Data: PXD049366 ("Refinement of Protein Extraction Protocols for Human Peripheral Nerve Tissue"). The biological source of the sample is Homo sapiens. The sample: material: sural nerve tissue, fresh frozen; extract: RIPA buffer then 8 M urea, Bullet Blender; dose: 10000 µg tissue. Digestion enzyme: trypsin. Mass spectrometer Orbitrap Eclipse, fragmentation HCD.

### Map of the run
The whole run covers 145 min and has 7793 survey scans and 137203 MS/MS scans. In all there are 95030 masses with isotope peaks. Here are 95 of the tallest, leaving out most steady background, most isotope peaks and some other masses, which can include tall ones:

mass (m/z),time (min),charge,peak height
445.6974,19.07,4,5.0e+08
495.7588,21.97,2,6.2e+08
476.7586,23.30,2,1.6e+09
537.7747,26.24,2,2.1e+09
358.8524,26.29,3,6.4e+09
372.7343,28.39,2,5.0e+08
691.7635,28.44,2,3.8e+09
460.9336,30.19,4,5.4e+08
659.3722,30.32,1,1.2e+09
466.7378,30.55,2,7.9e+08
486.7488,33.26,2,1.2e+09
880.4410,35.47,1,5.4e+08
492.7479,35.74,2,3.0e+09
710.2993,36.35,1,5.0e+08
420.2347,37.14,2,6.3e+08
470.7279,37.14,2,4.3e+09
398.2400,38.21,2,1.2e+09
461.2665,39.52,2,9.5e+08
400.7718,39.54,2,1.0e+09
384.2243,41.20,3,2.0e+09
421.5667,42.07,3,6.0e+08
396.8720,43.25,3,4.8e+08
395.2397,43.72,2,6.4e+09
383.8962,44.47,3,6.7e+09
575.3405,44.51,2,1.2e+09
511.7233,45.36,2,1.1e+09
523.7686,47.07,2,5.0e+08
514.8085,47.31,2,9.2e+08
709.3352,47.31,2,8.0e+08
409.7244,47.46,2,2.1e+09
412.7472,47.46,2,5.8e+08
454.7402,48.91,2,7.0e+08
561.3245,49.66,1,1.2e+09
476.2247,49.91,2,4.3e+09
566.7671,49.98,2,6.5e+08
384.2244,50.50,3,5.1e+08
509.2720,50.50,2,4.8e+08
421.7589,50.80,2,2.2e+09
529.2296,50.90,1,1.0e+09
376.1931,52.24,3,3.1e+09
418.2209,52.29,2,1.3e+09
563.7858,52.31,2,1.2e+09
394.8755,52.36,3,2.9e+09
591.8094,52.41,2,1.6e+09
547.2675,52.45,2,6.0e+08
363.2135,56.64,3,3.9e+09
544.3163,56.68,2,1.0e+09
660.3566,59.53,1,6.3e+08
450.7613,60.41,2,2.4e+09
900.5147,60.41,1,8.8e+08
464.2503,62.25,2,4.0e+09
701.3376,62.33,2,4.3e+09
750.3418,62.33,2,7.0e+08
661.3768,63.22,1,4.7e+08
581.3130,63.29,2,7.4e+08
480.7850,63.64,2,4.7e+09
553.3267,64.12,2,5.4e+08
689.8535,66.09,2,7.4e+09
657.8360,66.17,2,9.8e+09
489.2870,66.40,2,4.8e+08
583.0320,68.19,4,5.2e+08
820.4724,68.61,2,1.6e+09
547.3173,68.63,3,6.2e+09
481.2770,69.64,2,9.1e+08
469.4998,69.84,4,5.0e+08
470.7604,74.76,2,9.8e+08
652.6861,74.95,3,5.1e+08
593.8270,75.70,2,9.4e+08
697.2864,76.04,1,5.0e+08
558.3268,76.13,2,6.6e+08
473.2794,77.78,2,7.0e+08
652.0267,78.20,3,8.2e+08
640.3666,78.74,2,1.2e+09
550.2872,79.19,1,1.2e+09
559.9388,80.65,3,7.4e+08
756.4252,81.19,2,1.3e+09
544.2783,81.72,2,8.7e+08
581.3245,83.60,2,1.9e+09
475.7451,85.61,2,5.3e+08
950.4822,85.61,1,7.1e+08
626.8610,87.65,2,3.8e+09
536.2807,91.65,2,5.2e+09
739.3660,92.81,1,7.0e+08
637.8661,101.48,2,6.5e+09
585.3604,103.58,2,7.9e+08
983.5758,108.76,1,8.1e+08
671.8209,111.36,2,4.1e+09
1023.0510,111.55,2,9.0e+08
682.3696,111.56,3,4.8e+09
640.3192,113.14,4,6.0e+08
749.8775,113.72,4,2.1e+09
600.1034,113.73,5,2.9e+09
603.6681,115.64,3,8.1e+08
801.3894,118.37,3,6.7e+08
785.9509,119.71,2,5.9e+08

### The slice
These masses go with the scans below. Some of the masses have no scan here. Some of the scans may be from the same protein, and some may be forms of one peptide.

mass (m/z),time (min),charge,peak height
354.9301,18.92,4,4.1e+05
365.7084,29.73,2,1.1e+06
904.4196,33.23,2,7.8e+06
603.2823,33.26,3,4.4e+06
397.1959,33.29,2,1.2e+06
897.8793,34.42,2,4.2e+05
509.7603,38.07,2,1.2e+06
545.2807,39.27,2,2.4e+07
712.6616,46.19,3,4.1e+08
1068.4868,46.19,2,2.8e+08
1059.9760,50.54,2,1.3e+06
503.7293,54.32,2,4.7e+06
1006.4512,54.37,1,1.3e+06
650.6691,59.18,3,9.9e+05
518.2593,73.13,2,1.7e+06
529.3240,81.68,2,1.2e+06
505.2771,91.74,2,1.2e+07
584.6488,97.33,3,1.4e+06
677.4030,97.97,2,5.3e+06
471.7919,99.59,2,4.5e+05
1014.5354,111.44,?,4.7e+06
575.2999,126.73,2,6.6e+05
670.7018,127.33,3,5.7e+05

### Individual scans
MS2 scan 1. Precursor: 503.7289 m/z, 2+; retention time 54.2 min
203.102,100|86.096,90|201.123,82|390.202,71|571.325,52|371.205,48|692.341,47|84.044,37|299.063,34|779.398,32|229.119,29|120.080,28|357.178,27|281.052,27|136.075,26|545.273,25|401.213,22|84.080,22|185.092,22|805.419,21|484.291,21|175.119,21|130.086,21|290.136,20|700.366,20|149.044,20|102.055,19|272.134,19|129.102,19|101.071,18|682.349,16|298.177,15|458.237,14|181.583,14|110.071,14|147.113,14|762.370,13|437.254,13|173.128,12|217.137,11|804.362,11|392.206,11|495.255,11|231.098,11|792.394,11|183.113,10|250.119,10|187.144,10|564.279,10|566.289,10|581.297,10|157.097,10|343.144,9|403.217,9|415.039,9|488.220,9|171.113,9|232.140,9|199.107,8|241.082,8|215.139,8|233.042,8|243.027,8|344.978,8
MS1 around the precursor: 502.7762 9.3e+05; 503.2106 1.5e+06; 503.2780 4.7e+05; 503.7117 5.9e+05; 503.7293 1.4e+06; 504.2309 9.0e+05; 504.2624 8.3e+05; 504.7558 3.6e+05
Marked peaks: 84.044 = immonium Q-NH3 | 86.096 = immonium L/I | 101.071 = immonium Q | 185.092 = y2-H2O | 201.123 = a2 | 203.102 = y2 | 229.119 = b2 | 290.136 = y3 | 357.178 = b3 | 488.220 = b4 | 804.362 = b7
Shortlist:
#1 DIQMTQSPS, 98%

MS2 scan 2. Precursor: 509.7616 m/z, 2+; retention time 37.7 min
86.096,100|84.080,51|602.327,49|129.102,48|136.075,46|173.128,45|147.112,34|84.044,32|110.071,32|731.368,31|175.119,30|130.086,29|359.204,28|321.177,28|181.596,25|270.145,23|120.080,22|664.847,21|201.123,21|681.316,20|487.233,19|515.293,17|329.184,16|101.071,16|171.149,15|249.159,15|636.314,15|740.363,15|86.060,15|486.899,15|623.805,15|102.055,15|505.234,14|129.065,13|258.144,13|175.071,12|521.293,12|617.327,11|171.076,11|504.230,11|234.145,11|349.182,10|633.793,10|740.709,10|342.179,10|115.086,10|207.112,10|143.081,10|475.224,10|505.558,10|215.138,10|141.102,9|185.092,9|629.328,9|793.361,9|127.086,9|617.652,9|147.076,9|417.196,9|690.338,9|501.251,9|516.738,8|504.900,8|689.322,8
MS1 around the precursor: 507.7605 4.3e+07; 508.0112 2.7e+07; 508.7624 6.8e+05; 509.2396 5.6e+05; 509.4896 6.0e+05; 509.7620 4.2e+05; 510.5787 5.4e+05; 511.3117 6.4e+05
Marked peaks: 84.044 = immonium E-H2O | 86.096 = immonium L/I | 102.055 = immonium E | 147.076 = a2 | 175.071 = b2 | 175.119 = y1 | 270.145 = b3-H2O | 342.179 = y3-NH3 | 359.204 = y3 | 417.196 = b4 | 501.251 = parent-NH3++ | 504.230 = b5 | 515.293 = y5 | 602.327 = y6 | 731.368 = y7
Shortlist:
#1 SSLESGVPSR, 99%

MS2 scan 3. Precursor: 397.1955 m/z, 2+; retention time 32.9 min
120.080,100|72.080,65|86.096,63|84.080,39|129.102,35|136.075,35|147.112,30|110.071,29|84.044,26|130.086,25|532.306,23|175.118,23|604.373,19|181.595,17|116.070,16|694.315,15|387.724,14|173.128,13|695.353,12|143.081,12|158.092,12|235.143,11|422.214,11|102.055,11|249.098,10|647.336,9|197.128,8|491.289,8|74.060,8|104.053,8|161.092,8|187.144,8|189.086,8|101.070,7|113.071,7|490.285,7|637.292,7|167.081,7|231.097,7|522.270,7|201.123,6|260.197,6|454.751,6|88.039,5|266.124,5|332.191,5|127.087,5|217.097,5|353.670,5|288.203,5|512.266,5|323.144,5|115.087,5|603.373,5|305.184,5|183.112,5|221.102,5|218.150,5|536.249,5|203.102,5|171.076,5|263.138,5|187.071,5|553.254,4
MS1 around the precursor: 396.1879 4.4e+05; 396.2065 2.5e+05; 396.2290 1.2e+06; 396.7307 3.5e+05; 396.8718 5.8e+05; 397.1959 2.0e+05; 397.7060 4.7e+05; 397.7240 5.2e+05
Marked peaks: 72.080 = immonium V | 84.044 = immonium E-H2O | 88.039 = immonium D | 102.055 = immonium E | 120.080 = immonium F | 129.102 = a2 | 158.092 = y1-NH3 | 175.118 = y1 | 522.270 = y4 | 637.292 = y5 | 694.315 = y6
Shortlist:
#1 VGDEAFR, 70%

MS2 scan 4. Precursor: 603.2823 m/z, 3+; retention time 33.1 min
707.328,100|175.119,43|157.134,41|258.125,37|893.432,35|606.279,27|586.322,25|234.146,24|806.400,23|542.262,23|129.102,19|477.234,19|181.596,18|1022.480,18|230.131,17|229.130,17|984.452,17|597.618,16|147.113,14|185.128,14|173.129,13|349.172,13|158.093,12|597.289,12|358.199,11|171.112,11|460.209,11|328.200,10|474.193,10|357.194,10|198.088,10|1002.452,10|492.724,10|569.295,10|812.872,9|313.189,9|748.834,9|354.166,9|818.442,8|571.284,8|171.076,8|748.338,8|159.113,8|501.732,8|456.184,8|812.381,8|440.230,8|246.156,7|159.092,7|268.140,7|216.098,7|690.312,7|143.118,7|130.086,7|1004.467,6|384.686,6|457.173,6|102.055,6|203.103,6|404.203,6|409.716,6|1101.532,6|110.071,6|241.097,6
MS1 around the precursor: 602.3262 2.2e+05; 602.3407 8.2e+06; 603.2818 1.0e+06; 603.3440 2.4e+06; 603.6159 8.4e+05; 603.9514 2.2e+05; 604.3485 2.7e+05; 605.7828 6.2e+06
Marked peaks: 102.055 = immonium E | 129.102 = y1-H2O | 130.086 = y1-NH3 | 147.113 = y1 | 157.134 = a2 | 185.128 = b2 | 198.088 = int. QS-H2O | 216.098 = int. QS | 234.146 = y2 | 313.189 = b3 | 349.172 = y3 | 354.166 = y6++ | 460.209 = y4-NH3 | 477.234 = y4 | 571.284 = b6 | 597.289 = parent-H2O+++ | 597.618 = parent-NH3+++ | 606.279 = y5 | 690.312 = y6-NH3 | 707.328 = y6 | 748.338 = y14++ | 748.834 = y14++ isotope | 806.400 = y7 | 893.432 = y8 | 984.452 = b10-H2O | 1002.452 = b10 | 1004.467 = y9-H2O | 1022.480 = y9 | 1101.532 = b11
Shortlist:
#1 ALQSGNSQESVTEQDSK, 99%

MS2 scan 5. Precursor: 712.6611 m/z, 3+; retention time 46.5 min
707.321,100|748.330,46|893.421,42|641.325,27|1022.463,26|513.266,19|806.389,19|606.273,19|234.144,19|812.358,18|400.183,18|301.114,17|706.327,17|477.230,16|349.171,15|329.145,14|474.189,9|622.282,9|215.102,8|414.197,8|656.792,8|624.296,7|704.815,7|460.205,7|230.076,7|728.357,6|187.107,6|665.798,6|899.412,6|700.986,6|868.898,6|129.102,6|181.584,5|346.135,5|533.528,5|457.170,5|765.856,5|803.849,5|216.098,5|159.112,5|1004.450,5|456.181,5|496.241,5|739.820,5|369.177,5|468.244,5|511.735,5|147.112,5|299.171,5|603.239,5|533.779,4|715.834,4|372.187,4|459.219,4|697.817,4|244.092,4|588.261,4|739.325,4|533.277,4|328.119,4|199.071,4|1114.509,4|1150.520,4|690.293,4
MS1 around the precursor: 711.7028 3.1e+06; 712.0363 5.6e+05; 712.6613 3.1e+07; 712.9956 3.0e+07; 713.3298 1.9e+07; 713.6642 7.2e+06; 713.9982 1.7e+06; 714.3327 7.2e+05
Against scan 4, this peptide measures about 328.14 Da heavier. The peaks in common include scan 4's y3, y4, y5, y6, y7, y8, y9 and y14++. Moved by the same mass: scan 4's b2 to 513.266 (b5 here), b3 to 641.325 (b6 here), b6 to 899.412 (b9 here).
Marked peaks: 129.102 = y1-H2O | 147.112 = y1 | 187.107 = a2 | 215.102 = b2 | 216.098 = int. QS | 230.076 = int. DN | 234.144 = y2 | 244.092 = int. QD | 299.171 = int. NAL | 301.114 = int. DNA | 329.145 = b3 | 346.135 = int. SGNS | 349.171 = y3 | 372.187 = a4 | 400.183 = b4 | 414.197 = int. DNAL | 459.219 = y4-H2O | 460.205 = y4-NH3 | 477.230 = y4 | 496.241 = b5-NH3 | 511.735 = y9++ | 513.266 = b5 | 588.261 = y5-H2O | 606.273 = y5 | 624.296 = b6-NH3 | 641.325 = b6 | 690.293 = y6-NH3 | 704.815 = y13++ | 707.321 = y6 | 728.357 = b7 | 739.325 = y14-H2O++ | 739.820 = y14-NH3++ | 748.330 = y14++ | 803.849 = y15-NH3++ | 806.389 = y7 | 812.358 = y15++ | 868.898 = y16++ | 893.421 = y8 | 899.412 = b9 | 1004.450 = y9-H2O | 1022.463 = y9 | 1114.509 = b11 | 1150.520 = y10
Shortlist:
#1 VDNALQSGNSQESVTEQDSK, 99%

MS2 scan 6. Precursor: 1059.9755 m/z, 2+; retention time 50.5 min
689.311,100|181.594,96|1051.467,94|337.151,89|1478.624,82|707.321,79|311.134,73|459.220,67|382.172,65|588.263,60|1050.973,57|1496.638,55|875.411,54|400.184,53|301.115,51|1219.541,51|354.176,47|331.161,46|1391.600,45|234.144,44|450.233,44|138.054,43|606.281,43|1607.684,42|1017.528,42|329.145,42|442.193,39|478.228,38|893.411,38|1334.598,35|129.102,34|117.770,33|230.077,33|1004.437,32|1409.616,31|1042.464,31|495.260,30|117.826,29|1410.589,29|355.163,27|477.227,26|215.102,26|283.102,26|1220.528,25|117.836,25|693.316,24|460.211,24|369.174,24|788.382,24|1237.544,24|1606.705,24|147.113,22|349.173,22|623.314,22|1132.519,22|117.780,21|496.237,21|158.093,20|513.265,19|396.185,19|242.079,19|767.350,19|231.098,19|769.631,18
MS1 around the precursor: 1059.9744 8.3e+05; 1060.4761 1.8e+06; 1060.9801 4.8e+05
Compared with scan 5, this peptide measures about 17.03 Da lighter. Recurring here: that scan's b5, y1, y2, y3, y4, y5, y6 and y8.
Marked peaks: 129.102 = y1-H2O | 147.113 = y1 | 215.102 = b2 | 230.077 = int. DN | 231.098 = int. TE | 234.144 = y2 | 242.079 = int. SGN(-17.03) | 301.115 = int. DNA | 311.134 = b3-H2O | 329.145 = b3 | 331.161 = y3-H2O | 349.173 = y3 | 382.172 = b4-H2O | 400.184 = b4 | 459.220 = y4-H2O | 460.211 = y4-NH3 | 477.227 = y4 | 495.260 = b5-H2O | 496.237 = b5-NH3 | 513.265 = b5 | 588.263 = y5-H2O | 606.281 = y5 | 623.314 = b6-H2O | 689.311 = y6-H2O | 707.321 = y6 | 788.382 = y7-H2O | 875.411 = y8-H2O | 893.411 = y8 | 1004.437 = y9-H2O | 1050.973 = parent-H2O++ | 1051.467 = parent-NH3++ | 1132.519 = y10-H2O | 1219.541 = y11-H2O | 1220.528 = y11-NH3 | 1237.544 = y11 | 1391.600 = y13 | 1478.624 = y14 | 1496.638 = b15-NH3 | 1606.705 = y15
Shortlist:
#1 VDNALQSGN(-17.03)SQESVTEQDSK, 60%
#2 VDNALQSGNSQ(-17.03)ESVTEQDSK, 10%

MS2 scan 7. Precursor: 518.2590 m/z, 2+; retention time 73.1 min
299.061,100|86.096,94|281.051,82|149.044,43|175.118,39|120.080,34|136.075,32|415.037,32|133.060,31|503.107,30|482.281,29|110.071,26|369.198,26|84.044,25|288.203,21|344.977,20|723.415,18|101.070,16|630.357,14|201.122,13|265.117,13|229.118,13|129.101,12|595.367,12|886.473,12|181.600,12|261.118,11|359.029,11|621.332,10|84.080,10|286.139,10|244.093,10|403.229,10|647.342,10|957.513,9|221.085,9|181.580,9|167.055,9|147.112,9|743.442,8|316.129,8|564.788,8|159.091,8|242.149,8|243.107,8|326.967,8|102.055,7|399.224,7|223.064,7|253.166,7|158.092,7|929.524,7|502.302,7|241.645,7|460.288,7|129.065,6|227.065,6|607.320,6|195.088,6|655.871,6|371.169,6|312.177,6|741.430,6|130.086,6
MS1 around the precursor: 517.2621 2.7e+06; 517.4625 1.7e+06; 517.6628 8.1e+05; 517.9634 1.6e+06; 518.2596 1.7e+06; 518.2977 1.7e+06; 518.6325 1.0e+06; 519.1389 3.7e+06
Marked peaks: 84.044 = immonium E-H2O | 86.096 = immonium L/I | 101.070 = immonium Q | 102.055 = immonium E | 120.080 = immonium F | 133.060 = y1 | 201.122 = a2 | 229.118 = b2 | 243.107 = y2-H2O | 244.093 = y2-NH3 | 261.118 = y2 | 286.139 = b3 | 371.169 = y3-H2O | 399.224 = b4 | 647.342 = b6
Shortlist:
#1 VEGLTFQQN, 85%

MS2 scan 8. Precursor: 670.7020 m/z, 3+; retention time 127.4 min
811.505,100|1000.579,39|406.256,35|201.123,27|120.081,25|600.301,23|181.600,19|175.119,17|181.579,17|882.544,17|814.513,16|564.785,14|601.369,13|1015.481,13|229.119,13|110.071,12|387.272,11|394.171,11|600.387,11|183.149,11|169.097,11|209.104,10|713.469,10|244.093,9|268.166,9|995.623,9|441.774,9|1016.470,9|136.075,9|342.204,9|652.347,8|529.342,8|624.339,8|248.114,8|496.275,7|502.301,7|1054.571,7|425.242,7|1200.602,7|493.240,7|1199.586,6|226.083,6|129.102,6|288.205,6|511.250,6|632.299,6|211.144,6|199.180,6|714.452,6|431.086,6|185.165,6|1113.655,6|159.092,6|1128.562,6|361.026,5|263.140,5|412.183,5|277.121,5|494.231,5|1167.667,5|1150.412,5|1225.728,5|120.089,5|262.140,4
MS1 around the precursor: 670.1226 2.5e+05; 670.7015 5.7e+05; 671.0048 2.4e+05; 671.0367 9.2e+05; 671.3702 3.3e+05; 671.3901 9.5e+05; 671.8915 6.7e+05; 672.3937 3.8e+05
Marked peaks: 120.081 = immonium F | 169.097 = int. PA | 175.119 = y1 | 183.149 = int. PI-CO | 211.144 = int. PI | 226.083 = b2-H2O | 244.093 = b2 | 268.166 = int. PAV | 277.121 = int. FE | 387.272 = y3 | 394.171 = b4-H2O | 406.256 = y7++ | 412.183 = b4 | 425.242 = int. PIVD | 441.774 = y8++ | 493.240 = b5-H2O | 494.231 = b5-NH3 | 496.275 = int. PAVID | 502.301 = y4 | 511.250 = b5 | 601.369 = y5 | 624.339 = b6 | 714.452 = y6 | 811.505 = y7 | 882.544 = y8 | 995.623 = y9 | 1015.481 = b9 | 1128.562 = b10 | 1199.586 = b11
Shortlist:
#1 ENPAVIDFELAPIVDLVR, 99%
Further peaks fit a co-eluting peptide: DLLGETLAQLIR/2 at m/z 671.39, with 229.119 = b2 | 288.205 = y2 | 342.204 = b3 | 600.387 = y5 | 713.469 = y6 | 814.513 = y7 | 1000.579 = y9 | 1167.667 = b11

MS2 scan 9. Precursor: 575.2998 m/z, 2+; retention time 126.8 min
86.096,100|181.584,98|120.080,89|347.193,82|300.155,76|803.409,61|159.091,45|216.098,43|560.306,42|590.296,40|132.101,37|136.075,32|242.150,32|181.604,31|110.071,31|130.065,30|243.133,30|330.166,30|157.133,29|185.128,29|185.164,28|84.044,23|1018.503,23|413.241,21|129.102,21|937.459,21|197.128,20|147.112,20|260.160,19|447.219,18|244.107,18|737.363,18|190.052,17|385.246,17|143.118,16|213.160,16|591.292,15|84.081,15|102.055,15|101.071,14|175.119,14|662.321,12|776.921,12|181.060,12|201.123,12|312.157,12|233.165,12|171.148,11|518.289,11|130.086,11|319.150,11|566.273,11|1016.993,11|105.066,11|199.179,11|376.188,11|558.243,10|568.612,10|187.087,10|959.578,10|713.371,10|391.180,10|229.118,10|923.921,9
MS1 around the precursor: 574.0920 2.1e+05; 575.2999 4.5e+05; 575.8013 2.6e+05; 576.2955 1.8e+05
Marked peaks: 84.044 = immonium Q-NH3 | 86.096 = immonium L/I | 101.071 = immonium Q | 120.080 = immonium F | 132.101 = y1 | 157.133 = a2 | 159.091 = immonium W | 185.128 = b2 | 201.123 = int. DL-CO | 216.098 = int. SQ | 229.118 = int. DL | 242.150 = y2-H2O | 243.133 = y2-NH3 | 244.107 = int. GW | 260.160 = y2 | 300.155 = b3 | 330.166 = y3-NH3 | 347.193 = y3 | 376.188 = int. DLF | 385.246 = a4 | 413.241 = b4 | 560.306 = b5 | 590.296 = y5 | 737.363 = y6 | 803.409 = b7 | 1018.503 = b9
Shortlist:
#1 LADLFGWSQL, 99%

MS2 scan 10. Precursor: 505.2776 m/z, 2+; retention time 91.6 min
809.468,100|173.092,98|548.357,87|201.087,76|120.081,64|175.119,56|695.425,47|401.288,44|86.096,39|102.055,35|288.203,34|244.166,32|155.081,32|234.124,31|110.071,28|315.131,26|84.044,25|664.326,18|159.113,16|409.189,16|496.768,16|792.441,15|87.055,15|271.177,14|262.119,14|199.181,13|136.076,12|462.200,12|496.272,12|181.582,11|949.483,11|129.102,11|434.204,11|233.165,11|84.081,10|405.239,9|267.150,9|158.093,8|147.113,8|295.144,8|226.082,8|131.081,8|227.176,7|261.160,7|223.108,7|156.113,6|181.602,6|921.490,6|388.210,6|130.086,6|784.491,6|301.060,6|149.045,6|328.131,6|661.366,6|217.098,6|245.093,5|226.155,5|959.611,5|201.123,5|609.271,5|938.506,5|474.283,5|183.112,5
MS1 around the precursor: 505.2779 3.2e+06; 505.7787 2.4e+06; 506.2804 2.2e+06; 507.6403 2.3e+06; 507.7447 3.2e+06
Marked peaks: 84.044 = immonium E-H2O | 86.096 = immonium L/I | 87.055 = immonium N | 102.055 = immonium E | 120.081 = immonium F | 158.093 = y1-NH3 | 173.092 = a2 | 175.119 = y1 | 199.181 = int. IL-CO | 201.087 = b2 | 227.176 = int. IL | 233.165 = int. FI-CO | 234.124 = int. NF-CO | 261.160 = int. FI | 262.119 = int. NF | 267.150 = int. FF-CO | 271.177 = y2-NH3 | 288.203 = y2 | 295.144 = int. FF | 315.131 = b3 | 401.288 = y3 | 405.239 = y6++ | 409.189 = int. NFF | 434.204 = a4 | 462.200 = b4 | 496.272 = parent-H2O++ | 496.768 = parent-NH3++ | 548.357 = y4 | 609.271 = b5 | 695.425 = y5 | 792.441 = y6-NH3 | 809.468 = y6 | 921.490 = y7-NH3 | 938.506 = y7
Shortlist:
#1 AENFFILR, 99%

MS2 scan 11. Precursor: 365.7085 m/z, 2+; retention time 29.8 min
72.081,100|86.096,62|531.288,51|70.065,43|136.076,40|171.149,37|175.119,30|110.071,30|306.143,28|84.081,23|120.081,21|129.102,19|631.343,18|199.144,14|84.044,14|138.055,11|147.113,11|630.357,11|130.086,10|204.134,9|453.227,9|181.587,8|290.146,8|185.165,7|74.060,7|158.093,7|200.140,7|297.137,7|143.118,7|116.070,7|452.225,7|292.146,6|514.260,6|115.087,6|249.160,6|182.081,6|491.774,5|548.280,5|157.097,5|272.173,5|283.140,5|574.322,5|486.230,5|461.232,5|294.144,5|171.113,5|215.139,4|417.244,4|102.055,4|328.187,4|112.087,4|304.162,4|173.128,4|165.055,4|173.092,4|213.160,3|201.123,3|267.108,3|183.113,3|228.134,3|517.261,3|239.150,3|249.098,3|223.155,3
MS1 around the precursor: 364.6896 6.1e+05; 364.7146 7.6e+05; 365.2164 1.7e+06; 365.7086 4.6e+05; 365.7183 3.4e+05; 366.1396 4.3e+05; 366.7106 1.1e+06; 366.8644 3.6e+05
Marked peaks: 72.081 = immonium V | 84.081 = immonium K-NH3 | 86.096 = immonium L/I | 129.102 = a2 | 130.086 = y1-NH3 | 147.113 = y1 | 157.097 = b2 | 204.134 = y2 | 461.232 = y5 | 574.322 = y6 | 631.343 = y7
Shortlist:
#1 VGLDAAGK, 75%

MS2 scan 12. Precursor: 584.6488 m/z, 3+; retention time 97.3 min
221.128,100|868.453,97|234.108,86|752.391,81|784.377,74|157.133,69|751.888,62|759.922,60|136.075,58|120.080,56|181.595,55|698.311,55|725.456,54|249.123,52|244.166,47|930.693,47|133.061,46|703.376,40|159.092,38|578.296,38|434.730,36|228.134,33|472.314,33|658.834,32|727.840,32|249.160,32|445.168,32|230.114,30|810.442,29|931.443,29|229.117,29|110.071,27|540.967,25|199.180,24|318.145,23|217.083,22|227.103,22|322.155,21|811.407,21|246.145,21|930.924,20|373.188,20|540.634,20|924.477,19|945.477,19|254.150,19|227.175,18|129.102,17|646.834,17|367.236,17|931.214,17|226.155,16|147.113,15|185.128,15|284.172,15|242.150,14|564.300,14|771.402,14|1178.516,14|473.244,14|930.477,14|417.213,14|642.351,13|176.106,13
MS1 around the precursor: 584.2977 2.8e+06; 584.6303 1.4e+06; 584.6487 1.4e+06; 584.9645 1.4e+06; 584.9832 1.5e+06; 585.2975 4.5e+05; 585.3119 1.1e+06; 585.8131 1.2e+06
Marked peaks: 120.080 = immonium F | 133.061 = y1 | 136.075 = immonium Y | 217.083 = y2-NH3 | 234.108 = y2 | 473.244 = b8++ | 564.300 = b10-H2O++ | 646.834 = b11++ | 703.376 = b12++ | 759.922 = b13++ | 810.442 = b14++ | 945.477 = b8
Shortlist:
#1 RKPVEGYDISFLITN, 85%

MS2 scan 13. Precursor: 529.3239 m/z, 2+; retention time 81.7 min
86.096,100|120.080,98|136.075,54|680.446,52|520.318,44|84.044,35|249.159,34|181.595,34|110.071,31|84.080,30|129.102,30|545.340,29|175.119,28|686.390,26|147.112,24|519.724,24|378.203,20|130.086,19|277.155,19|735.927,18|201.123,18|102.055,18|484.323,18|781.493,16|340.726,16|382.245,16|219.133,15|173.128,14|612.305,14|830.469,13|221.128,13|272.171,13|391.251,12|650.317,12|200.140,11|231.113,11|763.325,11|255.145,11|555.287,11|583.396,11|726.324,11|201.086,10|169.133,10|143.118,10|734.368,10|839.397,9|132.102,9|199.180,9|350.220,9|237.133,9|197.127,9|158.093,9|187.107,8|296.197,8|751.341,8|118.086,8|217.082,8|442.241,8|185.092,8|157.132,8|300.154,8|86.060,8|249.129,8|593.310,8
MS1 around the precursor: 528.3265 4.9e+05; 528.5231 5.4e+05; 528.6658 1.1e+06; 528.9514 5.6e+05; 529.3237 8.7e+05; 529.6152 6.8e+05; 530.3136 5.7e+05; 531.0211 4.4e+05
Marked peaks: 86.096 = immonium L/I | 136.075 = immonium Y | 158.093 = y1-NH3 | 175.119 = y1 | 249.159 = a2 | 255.145 = y2-NH3 | 272.171 = y2 | 277.155 = b2 | 296.197 = int. PVV | 340.726 = y6++ | 378.203 = b3 | 382.245 = y7-H2O++ | 391.251 = y7++ | 484.323 = y4 | 520.318 = parent-H2O++ | 583.396 = y5 | 680.446 = y6 | 781.493 = y7
Shortlist:
#1 LYTPVVLPR, 99%

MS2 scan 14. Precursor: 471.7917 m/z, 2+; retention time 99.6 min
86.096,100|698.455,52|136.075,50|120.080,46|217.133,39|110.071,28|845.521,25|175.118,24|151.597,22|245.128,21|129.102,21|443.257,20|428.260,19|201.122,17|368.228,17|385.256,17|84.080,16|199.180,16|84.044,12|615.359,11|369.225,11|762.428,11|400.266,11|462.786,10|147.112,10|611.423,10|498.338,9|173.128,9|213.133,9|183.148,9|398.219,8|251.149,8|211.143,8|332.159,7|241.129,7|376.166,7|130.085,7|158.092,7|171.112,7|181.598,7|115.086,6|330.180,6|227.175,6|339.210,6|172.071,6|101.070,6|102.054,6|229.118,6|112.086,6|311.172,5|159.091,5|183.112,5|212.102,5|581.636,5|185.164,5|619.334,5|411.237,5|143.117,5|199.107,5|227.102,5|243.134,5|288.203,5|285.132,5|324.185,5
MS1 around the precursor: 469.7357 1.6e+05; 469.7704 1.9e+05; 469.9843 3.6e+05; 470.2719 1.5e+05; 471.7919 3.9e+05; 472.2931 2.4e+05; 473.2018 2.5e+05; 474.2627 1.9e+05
Marked peaks: 86.096 = immonium L/I | 112.086 = immonium R-NH3 | 120.080 = immonium F | 158.092 = y1-NH3 | 173.128 = int. SL-CO | 175.118 = y1 | 183.112 = int. SL-H2O | 183.148 = int. LP-CO | 199.180 = int. LL-CO | 201.122 = int. SL | 211.143 = int. LP | 217.133 = a2 | 227.175 = int. LL | 245.128 = b2 | 288.203 = y2 | 332.159 = b3 | 368.228 = y3-NH3 | 385.256 = y3 | 462.786 = parent-H2O++ | 498.338 = y4 | 611.423 = y5 | 698.455 = y6 | 845.521 = y7
Shortlist:
#1 PFSLLPLR, 99%

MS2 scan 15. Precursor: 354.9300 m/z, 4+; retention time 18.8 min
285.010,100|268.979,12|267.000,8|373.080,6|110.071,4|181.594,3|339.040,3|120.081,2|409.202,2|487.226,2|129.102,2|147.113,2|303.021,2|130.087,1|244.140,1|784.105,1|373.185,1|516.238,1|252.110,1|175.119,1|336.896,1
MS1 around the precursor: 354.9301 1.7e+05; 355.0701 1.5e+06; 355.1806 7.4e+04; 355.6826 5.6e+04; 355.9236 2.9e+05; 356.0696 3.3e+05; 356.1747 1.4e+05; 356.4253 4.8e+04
Marked peaks: 110.071 = immonium H | 120.081 = immonium F | 129.102 = y1-H2O | 130.087 = y1-NH3 | 147.113 = y1 | 244.140 = b2 | 373.185 = b3 | 409.202 = y7++ | 487.226 = b4
Shortlist:
#1 RSENINHNSAFK, 90%

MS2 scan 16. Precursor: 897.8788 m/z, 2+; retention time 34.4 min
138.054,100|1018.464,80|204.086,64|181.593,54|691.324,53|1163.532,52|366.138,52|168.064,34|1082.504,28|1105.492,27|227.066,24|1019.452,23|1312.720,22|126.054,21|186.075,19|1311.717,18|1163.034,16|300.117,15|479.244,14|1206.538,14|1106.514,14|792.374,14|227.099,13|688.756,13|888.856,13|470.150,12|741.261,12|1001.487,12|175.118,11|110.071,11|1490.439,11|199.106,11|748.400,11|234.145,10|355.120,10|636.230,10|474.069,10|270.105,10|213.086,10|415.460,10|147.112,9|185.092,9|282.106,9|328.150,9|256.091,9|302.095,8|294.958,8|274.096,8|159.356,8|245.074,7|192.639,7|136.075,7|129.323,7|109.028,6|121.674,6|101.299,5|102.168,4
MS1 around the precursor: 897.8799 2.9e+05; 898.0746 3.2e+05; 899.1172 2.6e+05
Marked peaks: 147.112 = y1 | 227.066 = b2-H2O | 234.145 = y2 | 245.074 = b2 | 282.106 = int. PDS-H2O | 300.117 = int. PDS | 302.095 = b3 | 328.150 = int. PET | 355.120 = b4-H2O | 470.150 = b5-H2O | 479.244 = y5 | 691.324 = y7 | 792.374 = y8 | 888.856 = parent-H2O++ | 1018.464 = y10 | 1105.492 = y11 | 1206.538 = y12
Shortlist:
#1 EDGADTTSPETPDSSASK, 99%

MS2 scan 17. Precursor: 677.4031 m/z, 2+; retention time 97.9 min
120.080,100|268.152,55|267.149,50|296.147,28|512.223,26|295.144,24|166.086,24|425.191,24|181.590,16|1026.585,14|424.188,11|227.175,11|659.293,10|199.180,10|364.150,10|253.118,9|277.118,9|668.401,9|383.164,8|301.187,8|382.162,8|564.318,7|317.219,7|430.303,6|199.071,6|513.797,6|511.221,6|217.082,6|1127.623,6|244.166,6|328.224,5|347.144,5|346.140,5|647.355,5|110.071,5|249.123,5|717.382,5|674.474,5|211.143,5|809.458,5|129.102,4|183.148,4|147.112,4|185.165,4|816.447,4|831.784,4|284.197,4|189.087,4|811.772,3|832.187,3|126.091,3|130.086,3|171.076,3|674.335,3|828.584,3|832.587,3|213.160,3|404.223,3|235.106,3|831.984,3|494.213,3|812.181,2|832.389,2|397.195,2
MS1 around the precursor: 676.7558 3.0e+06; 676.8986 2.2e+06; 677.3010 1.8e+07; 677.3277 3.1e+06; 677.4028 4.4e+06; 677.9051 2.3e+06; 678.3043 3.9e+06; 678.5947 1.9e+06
Marked peaks: 129.102 = y1-H2O | 130.086 = y1-NH3 | 147.112 = y1 | 199.180 = a2 | 227.175 = b2 | 301.187 = y3 | 328.224 = b3 | 513.797 = y10++ | 564.318 = y11++ | 668.401 = parent-H2O++ | 717.382 = y7 | 816.447 = y8 | 1026.585 = y10 | 1127.623 = y11
Shortlist:
#1 ILTPLVSLDTPGK, 90%

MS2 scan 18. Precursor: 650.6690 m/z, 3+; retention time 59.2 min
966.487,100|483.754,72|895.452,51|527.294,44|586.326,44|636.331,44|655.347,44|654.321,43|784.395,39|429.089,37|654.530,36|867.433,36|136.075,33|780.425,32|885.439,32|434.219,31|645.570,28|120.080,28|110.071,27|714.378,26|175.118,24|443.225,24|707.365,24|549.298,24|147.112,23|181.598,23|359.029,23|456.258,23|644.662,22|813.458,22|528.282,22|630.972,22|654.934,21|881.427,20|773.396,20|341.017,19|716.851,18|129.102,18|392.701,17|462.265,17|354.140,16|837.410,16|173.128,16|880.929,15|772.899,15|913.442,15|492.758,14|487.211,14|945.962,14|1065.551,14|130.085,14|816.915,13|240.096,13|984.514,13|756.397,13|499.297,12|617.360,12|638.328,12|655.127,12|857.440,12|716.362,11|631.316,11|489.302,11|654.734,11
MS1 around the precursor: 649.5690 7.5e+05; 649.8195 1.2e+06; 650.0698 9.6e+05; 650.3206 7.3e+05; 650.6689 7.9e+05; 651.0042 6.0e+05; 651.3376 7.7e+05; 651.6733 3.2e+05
Marked peaks: 120.080 = b2-NH3++ | 129.102 = y1-H2O | 130.085 = y1-NH3 | 136.075 = immonium Y | 147.112 = y1 | 392.701 = b7++ | 434.219 = b8-H2O++ | 443.225 = b8++ | 456.258 = b4 | 489.302 = y4 | 492.758 = b9++ | 499.297 = a5 | 527.294 = b5 | 528.282 = b10++ | 617.360 = y5 | 638.328 = b6-NH3 | 644.662 = parent-H2O+++ | 655.347 = b6 | 756.397 = a7 | 780.425 = y6 | 784.395 = b7 | 867.433 = b8-H2O | 885.439 = b8 | 895.452 = y7 | 966.487 = y8 | 984.514 = b9 | 1065.551 = y9
Shortlist:
#1 RVEAAQETVADYQQTIK, 99%
Further peaks fit a co-eluting peptide: TDHPEIGEGKPTPALSEEASSSSIR/4 at m/z 649.57, with 175.118 = y1 | 354.140 = b3 | 462.265 = y4 | 549.298 = y5 | 636.331 = y6 | 707.365 = y7

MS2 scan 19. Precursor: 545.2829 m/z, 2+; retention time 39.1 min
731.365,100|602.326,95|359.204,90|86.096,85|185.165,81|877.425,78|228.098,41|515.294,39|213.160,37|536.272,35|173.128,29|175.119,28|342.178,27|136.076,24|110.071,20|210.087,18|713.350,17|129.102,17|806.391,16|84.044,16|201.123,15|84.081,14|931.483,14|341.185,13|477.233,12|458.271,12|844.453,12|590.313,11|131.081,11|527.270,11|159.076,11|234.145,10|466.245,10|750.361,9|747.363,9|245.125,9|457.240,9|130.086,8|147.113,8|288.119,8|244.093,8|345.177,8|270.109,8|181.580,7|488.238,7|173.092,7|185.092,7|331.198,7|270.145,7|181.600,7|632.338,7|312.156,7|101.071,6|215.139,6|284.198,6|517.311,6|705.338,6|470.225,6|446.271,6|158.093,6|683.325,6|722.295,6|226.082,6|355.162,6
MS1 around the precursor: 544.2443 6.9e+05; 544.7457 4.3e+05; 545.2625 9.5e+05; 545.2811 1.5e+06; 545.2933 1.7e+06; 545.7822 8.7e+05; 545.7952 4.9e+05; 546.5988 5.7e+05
Relative to scan 2, this peptide measures about 71.04 Da heavier. Recurring here: that scan's y1, y3, y5 and y6. Shifted by that mass: scan 2's b4 to 488.238 (b5 here).
Marked peaks: 84.044 = immonium E-H2O | 86.096 = immonium L/I | 131.081 = a2 | 158.093 = y1-NH3 | 159.076 = b2 | 173.128 = int. SL-CO | 175.119 = y1 | 185.092 = int. PS | 201.123 = int. SL | 228.098 = b3-H2O | 245.125 = y2-NH3 | 341.185 = b4-H2O | 342.178 = y3-NH3 | 359.204 = y3 | 457.240 = y9-H2O++ | 458.271 = y4 | 466.245 = y9++ | 470.225 = b5-H2O | 488.238 = b5 | 515.294 = y5 | 536.272 = parent-H2O++ | 602.326 = y6 | 713.350 = b8-H2O | 844.453 = y8 | 931.483 = y9
Shortlist:
#1 ASSLESGVPSR, 99%
Further peaks fit a co-eluting peptide: VIATDINESK/2 at m/z 545.29, with 147.113 = y1 | 213.160 = b2 | 234.145 = y2 | 284.198 = b3 | 477.233 = y4 | 590.313 = y5 | 705.338 = y6 | 806.391 = y7 | 877.425 = y8

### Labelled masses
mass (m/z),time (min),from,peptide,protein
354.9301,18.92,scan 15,RSENINHNSAFK,C6
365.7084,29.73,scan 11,VGLDAAGK (uncertain),"ARF1 (or a close relative), if the peptide is right"
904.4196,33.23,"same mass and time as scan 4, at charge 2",ALQSGNSQESVTEQDSK,Immunoglobulin kappa light chain (P0DOX7) (or a close relative)
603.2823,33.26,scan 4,ALQSGNSQESVTEQDSK,Immunoglobulin kappa light chain (P0DOX7) (or a close relative)
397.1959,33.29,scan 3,VGDEAFR (uncertain),"GLOD4, if the peptide is right"
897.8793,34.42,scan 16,EDGADTTSPETPDSSASK,DCTN1
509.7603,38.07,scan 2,SSLESGVPSR,Immunoglobulin kappa light chain (P0DOX7) (or a close relative)
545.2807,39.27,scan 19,ASSLESGVPSR,Immunoglobulin kappa light chain (P0DOX7) (or a close relative)
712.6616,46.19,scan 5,VDNALQSGNSQESVTEQDSK,Immunoglobulin kappa light chain (P0DOX7) (or a close relative)
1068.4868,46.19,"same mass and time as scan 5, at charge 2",VDNALQSGNSQESVTEQDSK,Immunoglobulin kappa light chain (P0DOX7) (or a close relative)
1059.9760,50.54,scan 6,VDNALQSGN(-17.03)SQESVTEQDSK (uncertain),"Immunoglobulin kappa light chain (P0DOX7) (or a close relative), if the peptide is right"
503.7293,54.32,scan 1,DIQMTQSPS,Immunoglobulin kappa light chain (P0DOX7) (or a close relative)
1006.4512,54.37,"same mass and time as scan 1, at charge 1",DIQMTQSPS,Immunoglobulin kappa light chain (P0DOX7) (or a close relative)
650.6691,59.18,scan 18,RVEAAQETVADYQQTIK,DCTN1
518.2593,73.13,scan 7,VEGLTFQQN,AGT
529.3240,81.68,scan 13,LYTPVVLPR,AGT
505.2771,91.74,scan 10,AENFFILR,ARPC4
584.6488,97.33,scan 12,RKPVEGYDISFLITN,ARPC4
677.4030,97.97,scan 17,ILTPLVSLDTPGK,GLOD4
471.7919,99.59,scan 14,PFSLLPLR,IFIT1
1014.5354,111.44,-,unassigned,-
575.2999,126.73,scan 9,LADLFGWSQL,ADD1
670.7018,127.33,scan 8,ENPAVIDFELAPIVDLVR,C6

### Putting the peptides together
- Scans 1, 2, 4, 5 and 19: 5 peptides of Immunoglobulin kappa light chain (P0DOX7). These scans cover residues 1-9, 51-61 and 150-169 of its 214 residues. Each could also come from a close relative. Scan 6 may belong here too.
- Scans 7 and 13: 2 peptides of Angiotensinogen (AGT, P01019). These scans cover residues 220-228 and 347-355 of its 476 residues.
- Scans 8 and 15: 2 peptides of Complement component C6 (C6, P13671). These scans cover residues 289-300 and 478-495 of its 934 residues.
- Scans 10 and 12: 2 peptides of Actin-related protein 2/3 complex subunit 4 (ARPC4, P59998). These scans cover residues 98-120 of its 168 residues.
- Scans 16 and 18: 2 peptides of Dynactin subunit 1 (DCTN1, Q14203). These scans cover residues 98-115 and 502-518 of its 1278 residues.